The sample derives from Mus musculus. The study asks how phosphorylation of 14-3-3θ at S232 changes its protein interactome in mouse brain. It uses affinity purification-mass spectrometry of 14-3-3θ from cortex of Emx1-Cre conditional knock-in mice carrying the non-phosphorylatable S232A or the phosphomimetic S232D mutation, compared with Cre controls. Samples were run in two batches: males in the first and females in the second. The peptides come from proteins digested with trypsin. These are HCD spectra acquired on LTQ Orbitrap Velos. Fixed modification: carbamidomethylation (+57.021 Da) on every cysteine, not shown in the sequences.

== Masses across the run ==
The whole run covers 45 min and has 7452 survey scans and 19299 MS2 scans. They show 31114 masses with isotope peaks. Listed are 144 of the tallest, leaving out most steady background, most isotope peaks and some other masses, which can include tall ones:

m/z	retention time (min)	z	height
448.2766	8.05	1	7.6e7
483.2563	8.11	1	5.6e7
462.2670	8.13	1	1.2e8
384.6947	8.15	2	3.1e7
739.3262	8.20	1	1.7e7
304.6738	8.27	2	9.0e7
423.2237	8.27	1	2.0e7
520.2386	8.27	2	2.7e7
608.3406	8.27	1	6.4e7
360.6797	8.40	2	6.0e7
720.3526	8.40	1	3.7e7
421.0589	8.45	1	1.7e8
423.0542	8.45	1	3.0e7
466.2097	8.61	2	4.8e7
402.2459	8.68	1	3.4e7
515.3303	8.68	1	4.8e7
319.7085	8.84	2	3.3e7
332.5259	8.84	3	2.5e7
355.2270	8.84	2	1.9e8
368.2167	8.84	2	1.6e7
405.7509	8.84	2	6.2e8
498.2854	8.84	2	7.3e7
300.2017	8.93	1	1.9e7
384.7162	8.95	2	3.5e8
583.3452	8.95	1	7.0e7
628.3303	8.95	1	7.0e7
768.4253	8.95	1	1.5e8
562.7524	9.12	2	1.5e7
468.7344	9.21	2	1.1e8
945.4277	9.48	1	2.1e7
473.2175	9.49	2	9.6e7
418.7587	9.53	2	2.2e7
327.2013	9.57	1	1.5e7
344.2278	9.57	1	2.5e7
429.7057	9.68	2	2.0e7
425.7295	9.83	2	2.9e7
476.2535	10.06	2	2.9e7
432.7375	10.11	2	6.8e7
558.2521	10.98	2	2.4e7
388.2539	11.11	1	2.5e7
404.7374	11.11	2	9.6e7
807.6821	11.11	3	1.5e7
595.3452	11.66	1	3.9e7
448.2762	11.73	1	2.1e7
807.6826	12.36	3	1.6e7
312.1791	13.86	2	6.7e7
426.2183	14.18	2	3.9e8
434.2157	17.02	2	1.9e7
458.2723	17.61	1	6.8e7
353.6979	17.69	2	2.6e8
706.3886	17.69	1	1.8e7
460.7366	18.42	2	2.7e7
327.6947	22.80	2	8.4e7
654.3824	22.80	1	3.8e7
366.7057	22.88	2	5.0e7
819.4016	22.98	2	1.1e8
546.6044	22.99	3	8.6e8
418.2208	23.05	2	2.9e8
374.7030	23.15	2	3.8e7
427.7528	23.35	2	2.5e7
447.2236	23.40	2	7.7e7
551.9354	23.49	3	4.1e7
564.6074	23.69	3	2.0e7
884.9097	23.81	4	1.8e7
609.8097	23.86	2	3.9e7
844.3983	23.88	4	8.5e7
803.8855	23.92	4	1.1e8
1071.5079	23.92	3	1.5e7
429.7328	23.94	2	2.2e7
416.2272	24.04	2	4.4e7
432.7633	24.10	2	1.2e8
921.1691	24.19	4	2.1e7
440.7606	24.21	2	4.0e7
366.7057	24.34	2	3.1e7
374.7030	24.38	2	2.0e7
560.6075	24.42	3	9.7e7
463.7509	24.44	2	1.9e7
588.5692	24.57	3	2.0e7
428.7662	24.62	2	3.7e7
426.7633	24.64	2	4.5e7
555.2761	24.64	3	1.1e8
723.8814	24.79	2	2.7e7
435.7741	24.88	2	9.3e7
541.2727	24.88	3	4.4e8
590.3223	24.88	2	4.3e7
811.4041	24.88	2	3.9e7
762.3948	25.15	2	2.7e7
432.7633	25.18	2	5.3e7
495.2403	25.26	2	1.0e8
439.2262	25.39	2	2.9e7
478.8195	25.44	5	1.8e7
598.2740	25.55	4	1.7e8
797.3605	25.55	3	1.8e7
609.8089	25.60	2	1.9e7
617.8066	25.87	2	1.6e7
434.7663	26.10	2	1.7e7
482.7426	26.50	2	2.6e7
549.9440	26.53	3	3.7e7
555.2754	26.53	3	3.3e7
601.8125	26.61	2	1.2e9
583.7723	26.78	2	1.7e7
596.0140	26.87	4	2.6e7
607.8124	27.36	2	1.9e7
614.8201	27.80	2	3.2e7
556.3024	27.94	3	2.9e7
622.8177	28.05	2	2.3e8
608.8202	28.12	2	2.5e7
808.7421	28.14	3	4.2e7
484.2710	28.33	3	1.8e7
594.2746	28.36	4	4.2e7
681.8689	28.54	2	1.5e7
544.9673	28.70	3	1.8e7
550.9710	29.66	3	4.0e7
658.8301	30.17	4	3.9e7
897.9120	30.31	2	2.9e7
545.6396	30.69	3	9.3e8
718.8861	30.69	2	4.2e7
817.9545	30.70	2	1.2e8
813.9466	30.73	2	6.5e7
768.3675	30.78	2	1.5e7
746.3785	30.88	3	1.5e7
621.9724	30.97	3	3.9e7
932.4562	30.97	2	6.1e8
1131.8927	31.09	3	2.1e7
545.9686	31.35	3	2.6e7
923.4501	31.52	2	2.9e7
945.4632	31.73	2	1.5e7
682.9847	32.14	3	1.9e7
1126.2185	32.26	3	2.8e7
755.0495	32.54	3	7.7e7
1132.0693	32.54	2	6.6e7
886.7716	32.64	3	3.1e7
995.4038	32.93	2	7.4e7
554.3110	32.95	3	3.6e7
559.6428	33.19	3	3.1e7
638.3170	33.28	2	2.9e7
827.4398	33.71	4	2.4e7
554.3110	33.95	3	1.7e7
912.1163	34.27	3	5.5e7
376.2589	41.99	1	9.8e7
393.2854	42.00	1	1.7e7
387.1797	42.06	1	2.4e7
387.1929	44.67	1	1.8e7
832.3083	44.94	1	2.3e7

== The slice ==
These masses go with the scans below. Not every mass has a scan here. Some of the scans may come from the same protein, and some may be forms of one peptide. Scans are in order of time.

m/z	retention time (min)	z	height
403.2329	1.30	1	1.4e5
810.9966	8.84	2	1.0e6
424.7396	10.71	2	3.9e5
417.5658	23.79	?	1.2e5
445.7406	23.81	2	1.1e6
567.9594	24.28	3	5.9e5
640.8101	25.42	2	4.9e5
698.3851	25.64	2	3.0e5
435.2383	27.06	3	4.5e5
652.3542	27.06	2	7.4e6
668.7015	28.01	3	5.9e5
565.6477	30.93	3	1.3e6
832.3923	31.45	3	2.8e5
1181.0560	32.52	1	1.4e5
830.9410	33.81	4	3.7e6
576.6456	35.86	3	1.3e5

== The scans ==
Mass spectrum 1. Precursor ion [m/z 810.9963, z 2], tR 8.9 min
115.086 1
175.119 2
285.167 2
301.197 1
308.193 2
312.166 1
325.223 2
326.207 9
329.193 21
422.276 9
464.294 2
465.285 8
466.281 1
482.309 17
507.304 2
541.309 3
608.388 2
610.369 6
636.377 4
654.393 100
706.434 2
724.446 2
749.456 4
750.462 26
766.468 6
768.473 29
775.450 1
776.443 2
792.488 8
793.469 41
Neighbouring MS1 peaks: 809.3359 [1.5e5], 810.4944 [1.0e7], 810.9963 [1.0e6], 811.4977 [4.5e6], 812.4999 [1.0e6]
ID: no peptide assigned

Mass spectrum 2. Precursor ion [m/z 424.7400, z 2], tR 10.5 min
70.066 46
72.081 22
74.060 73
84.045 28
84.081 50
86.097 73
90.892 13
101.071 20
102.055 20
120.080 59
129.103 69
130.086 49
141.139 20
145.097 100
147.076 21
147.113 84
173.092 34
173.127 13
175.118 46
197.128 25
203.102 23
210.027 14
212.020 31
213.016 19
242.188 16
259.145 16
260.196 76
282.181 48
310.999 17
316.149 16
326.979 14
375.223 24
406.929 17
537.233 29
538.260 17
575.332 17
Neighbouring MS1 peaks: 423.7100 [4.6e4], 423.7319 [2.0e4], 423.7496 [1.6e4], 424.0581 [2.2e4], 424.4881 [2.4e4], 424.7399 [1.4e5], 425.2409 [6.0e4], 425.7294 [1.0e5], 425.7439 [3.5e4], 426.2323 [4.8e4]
ID: TATLSDIK
P(correct): 0.98
From: Alpha-actinin-4 (Actn4, P57780)
Ion assignments:
a1	74.060
K-NH3 immonium	84.081
L/I immonium	86.097
y1-H2O	129.103
y1-NH3	130.086
a2	145.097
y1	147.113
b2	173.092
y2-H2O	242.188
y2	260.196
int LSD	316.149
y3	375.223

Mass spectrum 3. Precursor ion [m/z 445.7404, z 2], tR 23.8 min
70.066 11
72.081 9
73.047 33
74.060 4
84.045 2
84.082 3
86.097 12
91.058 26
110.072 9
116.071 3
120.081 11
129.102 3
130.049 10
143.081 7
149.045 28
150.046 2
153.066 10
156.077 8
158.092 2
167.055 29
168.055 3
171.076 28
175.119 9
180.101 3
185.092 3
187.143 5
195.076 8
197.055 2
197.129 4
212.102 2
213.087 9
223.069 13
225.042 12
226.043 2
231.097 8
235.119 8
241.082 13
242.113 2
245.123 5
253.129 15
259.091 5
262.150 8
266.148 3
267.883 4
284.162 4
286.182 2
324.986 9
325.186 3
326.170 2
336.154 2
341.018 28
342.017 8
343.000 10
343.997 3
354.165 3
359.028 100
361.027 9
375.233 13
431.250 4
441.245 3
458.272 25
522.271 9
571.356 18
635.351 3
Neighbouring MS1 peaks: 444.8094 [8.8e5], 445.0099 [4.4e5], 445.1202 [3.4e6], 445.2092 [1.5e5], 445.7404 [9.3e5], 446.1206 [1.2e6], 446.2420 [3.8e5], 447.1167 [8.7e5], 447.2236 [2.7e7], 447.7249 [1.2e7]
ID: [+26.0157]-SGAPSVLPH
P(correct): 0.40
Other candidates: something else (0.60)
From: Calcium/calmodulin-dependent protein kinase type II subunit alpha (Camk2a, P11798), if the peptide is right
Ion assignments:
P immonium	70.066
V immonium	72.081
L/I immonium	86.097
H immonium	110.072
a2	143.081
b2-H2O	153.066
y1	156.077
b2	171.076
y2-H2O	235.119
b3	242.113
y2	253.129
y6²⁺	325.186

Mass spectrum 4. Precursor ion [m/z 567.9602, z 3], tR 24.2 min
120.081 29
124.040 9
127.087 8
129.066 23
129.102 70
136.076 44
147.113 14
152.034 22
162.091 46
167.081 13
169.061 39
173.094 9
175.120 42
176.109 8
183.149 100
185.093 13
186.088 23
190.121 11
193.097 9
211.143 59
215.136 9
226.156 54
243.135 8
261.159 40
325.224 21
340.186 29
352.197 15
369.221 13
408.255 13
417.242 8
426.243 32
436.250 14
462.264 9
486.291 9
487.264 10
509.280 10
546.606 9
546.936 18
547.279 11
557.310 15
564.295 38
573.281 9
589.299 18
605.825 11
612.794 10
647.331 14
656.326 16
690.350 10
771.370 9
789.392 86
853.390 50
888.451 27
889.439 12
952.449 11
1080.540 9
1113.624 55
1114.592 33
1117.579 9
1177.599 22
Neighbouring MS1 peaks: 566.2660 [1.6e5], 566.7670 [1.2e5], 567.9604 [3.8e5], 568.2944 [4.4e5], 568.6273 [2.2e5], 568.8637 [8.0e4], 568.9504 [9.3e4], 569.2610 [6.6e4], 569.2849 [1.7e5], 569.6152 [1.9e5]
ID: GQPLEPKVYTM[+31.9898]GPPR
P(correct): 0.90
Ion assignments:
Y immonium	136.076
b2-NH3	169.061
y1	175.120
b2	186.088
int PKV	325.224
int PLE	340.186
y3-NH3	352.197
y3	369.221
y4	426.243
b10²⁺	557.310
y10²⁺	589.299
y7	853.390
y8	952.449
y9	1080.540
y10	1177.599

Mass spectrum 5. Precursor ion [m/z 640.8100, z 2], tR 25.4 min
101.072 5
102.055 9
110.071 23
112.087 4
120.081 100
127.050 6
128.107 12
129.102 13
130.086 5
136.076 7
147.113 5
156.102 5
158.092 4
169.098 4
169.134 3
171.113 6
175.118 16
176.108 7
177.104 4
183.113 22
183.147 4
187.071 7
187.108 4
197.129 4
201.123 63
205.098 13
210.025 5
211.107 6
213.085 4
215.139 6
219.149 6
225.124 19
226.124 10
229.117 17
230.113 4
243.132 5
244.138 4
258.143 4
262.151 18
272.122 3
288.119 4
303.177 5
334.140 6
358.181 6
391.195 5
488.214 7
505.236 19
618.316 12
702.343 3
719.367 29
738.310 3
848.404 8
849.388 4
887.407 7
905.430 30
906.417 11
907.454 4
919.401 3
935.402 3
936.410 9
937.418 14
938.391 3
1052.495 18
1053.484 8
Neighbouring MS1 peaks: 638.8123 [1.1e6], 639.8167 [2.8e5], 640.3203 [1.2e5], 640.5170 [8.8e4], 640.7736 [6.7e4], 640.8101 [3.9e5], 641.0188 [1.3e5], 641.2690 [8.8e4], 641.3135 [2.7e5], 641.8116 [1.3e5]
ID: EVFGETLNESR
P(correct): 0.99
From: BTB/POZ domain-containing protein KCTD16 (Kctd16, Q5DTY9)
Ion assignments:
a1	102.055
R-NH3 immonium	112.087
F immonium	120.081
y1-NH3	158.092
y1	175.118
int GE	187.071
int TL-H2O	197.129
a2	201.123
int FG	205.098
b2-H2O	211.107
int TL	215.139
b2	229.117
y2-H2O	244.138
y2	262.151
int GET	288.119
int FGE	334.140
b3-H2O	358.181
y3	391.195
y4-NH3	488.214
y4	505.236
y5	618.316
y6-NH3	702.343
y6	719.367
y7	848.404
y8-H2O	887.407
y8	905.430
y9	1052.495

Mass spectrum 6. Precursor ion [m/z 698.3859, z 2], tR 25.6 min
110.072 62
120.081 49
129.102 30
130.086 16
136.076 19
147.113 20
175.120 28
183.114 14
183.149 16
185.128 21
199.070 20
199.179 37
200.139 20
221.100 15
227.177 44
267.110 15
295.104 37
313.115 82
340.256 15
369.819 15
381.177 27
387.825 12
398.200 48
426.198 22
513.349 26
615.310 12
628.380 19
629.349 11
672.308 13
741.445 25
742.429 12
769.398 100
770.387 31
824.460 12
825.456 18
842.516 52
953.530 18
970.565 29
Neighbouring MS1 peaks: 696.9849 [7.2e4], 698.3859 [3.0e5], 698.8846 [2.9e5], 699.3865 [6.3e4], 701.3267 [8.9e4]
ID: Q[-17.0265]SNIQTLDRPIK
P(correct): 0.40
Other candidates: QSN[-17.0265]IQTLDRPIK (0.35); something else (0.25)
The fragments leave the site open.
From: BTB/POZ domain-containing protein KCTD16 (Kctd16, Q5DTY9), if the peptide is right
Ion assignments, assuming the first:
y1-H2O	129.102
y1-NH3	130.086
y1	147.113
b2	199.070
b3-H2O	295.104
b3	313.115
a4	398.200
b4	426.198
y4	513.349
y5	628.380
y7	842.516
y8-NH3	953.530
y8	970.565

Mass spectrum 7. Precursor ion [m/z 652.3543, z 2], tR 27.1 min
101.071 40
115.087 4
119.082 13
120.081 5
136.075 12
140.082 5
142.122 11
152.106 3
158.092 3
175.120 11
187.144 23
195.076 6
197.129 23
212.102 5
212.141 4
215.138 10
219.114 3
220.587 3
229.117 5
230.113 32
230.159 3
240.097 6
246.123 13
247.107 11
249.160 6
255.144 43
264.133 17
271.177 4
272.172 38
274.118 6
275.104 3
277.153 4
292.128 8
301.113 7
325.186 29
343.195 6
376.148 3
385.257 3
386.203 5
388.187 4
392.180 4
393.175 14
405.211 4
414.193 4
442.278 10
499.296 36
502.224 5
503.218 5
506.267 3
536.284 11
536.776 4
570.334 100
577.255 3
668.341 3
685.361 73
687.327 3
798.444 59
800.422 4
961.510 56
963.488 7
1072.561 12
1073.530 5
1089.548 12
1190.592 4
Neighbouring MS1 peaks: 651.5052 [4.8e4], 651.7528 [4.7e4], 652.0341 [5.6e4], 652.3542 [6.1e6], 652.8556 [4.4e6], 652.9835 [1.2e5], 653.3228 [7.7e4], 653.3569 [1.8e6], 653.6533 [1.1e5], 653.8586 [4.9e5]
ID: ITQYLDAGGIPR
P(correct): 0.99
From: Calcium/calmodulin-dependent protein kinase type II subunit alpha (Camk2a, P11798)
Ion assignments:
Q immonium	101.071
Y immonium	136.075
y1-NH3	158.092
y1	175.120
a2	187.144
b2-H2O	197.129
int TQ-H2O	212.102
b2	215.138
int LD	229.117
int TQ	230.113
y2-NH3	255.144
int QY-CO	264.133
y2	272.172
y6-NH3²⁺	277.153
int QY	292.128
int DAGG	301.113
b3-H2O	325.186
b3	343.195
y3	385.257
int YLD	392.180
int TQY	393.175
int QYL	405.211
y4	442.278
y5	499.296
b4	506.267
y10-H2O²⁺	536.284
y10-NH3²⁺	536.776
y6	570.334
y7-NH3	668.341
y7	685.361
y8	798.444
y9	961.510
y10	1089.548

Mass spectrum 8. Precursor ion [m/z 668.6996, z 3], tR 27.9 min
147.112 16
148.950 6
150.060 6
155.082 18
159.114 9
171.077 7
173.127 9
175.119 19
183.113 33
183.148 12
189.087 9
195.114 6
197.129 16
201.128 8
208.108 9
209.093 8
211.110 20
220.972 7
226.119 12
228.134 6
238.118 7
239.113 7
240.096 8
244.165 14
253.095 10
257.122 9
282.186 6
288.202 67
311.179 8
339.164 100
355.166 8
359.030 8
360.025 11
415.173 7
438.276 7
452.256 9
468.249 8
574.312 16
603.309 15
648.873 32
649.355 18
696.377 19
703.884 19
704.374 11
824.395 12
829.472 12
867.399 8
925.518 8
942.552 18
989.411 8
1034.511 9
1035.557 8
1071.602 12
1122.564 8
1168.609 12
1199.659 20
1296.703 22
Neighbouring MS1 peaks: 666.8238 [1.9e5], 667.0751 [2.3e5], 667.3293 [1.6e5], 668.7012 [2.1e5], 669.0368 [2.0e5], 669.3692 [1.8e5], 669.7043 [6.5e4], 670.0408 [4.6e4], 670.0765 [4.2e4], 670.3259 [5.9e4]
ID: QVQLQQ[-17.0265]PGAELVRPGSSVK
P(correct): 0.30
Other candidates: QVQLQ[-17.0265]QPGAELVRPGSSVK (0.05); something else (0.65)
The fragments leave the site open.
From: Ig heavy chain V region 3 (Ighv1-61, P01749), if the peptide is right
Ion assignments, assuming the first:
y1	147.112
b2-NH3	211.110
b2	228.134
int RPG	311.179
b3-NH3	339.164
y6	574.312
y14²⁺	704.374
y8	829.472
y9-NH3	925.518
y9	942.552
y10	1071.602
y12	1199.659
y13	1296.703

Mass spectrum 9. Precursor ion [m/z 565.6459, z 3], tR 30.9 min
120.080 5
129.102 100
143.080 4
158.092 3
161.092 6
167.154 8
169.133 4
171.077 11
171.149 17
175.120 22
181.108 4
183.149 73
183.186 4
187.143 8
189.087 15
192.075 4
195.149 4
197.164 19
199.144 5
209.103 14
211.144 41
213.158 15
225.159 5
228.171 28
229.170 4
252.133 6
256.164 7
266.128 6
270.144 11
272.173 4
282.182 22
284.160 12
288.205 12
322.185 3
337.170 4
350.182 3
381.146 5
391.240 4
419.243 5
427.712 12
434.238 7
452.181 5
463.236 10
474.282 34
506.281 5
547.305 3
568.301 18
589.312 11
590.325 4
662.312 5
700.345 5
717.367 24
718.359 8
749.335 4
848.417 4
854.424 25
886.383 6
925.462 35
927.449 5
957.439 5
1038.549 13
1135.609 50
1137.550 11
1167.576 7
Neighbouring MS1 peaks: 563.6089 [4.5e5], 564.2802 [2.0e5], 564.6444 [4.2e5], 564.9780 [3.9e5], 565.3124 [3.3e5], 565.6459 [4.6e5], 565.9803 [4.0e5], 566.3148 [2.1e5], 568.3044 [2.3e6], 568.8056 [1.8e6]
ID: unassigned

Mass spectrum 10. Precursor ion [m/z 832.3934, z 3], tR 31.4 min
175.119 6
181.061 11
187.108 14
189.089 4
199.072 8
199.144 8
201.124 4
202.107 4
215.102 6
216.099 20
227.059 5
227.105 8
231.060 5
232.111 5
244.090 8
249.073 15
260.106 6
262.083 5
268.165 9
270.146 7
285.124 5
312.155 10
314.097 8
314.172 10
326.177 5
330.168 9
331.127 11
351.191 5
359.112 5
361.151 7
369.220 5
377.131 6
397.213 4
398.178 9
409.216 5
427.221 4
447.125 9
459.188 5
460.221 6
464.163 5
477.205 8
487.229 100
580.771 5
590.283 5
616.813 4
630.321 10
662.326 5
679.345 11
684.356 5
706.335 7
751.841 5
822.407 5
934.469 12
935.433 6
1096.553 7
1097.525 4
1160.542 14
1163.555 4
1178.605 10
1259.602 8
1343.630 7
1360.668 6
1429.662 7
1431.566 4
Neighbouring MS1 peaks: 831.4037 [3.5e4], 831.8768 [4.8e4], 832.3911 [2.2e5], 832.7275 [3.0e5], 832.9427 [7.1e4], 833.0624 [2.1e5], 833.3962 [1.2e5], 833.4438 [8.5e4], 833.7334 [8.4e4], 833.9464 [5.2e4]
ID: DTLM[+15.9949]ISRTPEVTCVVVDVSQDD
P(correct): 0.90
Ion assignments:
a2	189.089
b2-H2O	199.072
y2-H2O	231.060
y2	249.073
b3-H2O	312.155
int VVD	314.172
b3	330.168
int SQD	331.127
y3	377.131
int TPEV	427.221
b4-H2O	459.188
int VTCV	460.221
y4	464.163
b4	477.205
b5	590.283
b11²⁺	630.321
b13-H2O²⁺	751.841
b8	934.469
b10	1160.542
b12-NH3	1343.630
b12	1360.668

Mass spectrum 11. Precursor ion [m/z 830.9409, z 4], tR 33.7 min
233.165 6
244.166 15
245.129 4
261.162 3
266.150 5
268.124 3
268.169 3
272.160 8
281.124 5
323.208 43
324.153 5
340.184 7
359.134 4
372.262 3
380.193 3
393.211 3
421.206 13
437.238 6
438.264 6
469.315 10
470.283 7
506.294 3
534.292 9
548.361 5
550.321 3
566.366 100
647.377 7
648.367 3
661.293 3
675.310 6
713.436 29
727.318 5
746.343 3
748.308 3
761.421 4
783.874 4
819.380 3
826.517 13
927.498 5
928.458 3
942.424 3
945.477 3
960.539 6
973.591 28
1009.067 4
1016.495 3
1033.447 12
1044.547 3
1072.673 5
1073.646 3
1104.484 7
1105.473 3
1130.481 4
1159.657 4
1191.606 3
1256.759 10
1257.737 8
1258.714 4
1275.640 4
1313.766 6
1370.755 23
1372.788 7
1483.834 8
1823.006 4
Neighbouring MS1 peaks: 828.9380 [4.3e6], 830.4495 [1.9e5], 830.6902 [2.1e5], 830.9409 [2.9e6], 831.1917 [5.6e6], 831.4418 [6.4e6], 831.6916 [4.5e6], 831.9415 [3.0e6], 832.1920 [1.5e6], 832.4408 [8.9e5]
ID: no reliable match

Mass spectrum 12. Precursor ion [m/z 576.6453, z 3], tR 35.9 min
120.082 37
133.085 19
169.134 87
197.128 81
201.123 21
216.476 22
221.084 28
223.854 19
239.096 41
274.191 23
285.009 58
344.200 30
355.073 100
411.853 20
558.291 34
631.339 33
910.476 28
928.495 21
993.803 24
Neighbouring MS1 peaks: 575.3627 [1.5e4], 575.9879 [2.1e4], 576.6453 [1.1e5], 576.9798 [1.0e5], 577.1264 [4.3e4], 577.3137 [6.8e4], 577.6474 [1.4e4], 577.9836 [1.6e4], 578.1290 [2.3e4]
ID: not identified

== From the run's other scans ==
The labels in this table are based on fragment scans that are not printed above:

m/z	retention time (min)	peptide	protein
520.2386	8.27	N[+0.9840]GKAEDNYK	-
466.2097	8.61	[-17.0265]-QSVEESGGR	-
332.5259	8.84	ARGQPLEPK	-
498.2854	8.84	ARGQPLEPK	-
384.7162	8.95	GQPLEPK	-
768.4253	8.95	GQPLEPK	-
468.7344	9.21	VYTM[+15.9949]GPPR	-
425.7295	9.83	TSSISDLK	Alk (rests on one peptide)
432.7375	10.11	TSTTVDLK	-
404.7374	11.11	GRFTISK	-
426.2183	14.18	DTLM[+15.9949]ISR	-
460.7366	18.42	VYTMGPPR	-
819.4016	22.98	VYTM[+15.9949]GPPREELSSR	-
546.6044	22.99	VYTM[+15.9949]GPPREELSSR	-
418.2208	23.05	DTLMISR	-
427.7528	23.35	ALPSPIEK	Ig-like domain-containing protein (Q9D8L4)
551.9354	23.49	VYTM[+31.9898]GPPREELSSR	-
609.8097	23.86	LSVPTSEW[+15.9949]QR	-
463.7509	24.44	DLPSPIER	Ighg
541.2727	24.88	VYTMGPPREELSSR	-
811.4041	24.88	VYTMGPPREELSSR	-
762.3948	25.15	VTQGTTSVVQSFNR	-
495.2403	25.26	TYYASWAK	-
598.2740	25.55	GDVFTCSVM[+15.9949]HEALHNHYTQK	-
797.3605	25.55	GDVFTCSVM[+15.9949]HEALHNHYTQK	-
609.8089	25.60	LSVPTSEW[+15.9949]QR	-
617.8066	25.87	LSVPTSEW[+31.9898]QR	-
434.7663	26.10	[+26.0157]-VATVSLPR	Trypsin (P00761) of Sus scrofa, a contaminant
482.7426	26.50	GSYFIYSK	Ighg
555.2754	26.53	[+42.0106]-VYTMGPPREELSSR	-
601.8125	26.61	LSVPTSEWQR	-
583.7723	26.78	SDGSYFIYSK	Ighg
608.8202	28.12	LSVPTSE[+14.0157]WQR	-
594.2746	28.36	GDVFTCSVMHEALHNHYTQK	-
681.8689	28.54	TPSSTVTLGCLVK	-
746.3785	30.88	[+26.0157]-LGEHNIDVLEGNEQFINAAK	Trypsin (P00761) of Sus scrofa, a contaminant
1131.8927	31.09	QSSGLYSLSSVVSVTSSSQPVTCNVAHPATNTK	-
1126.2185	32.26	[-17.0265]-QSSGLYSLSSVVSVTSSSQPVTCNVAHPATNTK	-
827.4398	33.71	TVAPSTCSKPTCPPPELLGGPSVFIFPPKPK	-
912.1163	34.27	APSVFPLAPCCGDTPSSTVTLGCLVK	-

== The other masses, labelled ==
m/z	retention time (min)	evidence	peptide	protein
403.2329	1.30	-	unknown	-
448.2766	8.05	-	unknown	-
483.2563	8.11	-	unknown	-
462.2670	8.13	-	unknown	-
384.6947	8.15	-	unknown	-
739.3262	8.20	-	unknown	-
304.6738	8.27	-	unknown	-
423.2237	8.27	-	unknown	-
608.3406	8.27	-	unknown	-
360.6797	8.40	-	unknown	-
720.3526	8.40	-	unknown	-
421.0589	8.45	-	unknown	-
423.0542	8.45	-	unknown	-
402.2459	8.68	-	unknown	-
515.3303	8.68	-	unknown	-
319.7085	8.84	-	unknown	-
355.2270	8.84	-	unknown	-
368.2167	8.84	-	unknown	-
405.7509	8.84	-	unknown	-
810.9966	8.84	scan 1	unknown	-
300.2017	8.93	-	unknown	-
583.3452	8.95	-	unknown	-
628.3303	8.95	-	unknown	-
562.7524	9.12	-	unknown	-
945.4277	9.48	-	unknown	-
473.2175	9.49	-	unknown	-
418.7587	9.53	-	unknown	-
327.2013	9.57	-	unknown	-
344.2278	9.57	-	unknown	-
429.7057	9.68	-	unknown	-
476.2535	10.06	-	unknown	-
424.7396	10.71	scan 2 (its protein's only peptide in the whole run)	TATLSDIK	Actn4 (rests on one peptide)
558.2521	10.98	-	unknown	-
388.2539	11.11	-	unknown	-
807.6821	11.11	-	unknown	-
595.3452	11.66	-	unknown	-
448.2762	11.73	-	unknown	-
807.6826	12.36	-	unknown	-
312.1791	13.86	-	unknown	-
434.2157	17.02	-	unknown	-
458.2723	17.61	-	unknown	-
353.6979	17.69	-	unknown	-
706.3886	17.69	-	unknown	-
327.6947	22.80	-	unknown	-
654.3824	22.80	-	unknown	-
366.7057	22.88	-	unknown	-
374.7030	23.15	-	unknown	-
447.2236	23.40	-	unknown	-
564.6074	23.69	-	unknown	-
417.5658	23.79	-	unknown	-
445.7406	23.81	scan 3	[+26.0157]-SGAPSVLPH (only a guess)	Camk2a, if the peptide is right
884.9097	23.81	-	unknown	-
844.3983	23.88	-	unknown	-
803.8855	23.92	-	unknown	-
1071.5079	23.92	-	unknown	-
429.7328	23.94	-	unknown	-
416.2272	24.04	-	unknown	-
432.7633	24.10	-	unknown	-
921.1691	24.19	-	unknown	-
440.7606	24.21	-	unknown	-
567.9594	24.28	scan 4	GQPLEPKVYTM[+31.9898]GPPR	-
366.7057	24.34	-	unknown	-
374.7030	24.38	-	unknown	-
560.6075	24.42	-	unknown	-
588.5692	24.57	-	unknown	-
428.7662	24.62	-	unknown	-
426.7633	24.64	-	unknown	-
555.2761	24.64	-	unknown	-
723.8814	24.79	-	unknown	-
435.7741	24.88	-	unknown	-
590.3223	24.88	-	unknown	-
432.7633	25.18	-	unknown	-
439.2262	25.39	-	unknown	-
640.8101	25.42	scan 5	EVFGETLNESR	Kctd16
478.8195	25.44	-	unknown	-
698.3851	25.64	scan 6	Q[-17.0265]SNIQTLDRPIK (only a guess)	Kctd16, if the peptide is right
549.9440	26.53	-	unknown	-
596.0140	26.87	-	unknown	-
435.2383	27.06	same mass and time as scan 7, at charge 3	ITQYLDAGGIPR	Camk2a
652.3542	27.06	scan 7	ITQYLDAGGIPR	Camk2a
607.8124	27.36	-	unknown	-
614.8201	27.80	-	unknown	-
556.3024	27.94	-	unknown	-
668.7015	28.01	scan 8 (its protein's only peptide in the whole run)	QVQLQQ[-17.0265]PGAELVRPGSSVK (only a guess)	Ighv1-61, if the peptide is right (rests on one peptide)
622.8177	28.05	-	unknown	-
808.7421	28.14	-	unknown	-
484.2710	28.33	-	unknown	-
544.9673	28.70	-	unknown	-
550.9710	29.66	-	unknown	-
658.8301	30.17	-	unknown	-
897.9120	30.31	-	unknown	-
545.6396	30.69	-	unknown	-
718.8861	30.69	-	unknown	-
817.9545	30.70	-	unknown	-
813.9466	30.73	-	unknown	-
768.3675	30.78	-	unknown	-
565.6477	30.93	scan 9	unknown	-
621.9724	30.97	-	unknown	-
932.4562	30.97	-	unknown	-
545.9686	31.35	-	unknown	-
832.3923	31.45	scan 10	DTLM[+15.9949]ISRTPEVTCVVVDVSQDD	-
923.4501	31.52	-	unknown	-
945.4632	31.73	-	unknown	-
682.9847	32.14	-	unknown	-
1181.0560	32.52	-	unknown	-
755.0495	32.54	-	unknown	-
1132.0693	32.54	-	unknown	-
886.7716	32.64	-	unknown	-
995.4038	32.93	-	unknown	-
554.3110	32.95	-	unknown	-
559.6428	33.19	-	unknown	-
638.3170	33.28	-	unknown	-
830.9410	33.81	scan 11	unknown	-
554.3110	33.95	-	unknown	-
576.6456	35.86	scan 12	unknown	-
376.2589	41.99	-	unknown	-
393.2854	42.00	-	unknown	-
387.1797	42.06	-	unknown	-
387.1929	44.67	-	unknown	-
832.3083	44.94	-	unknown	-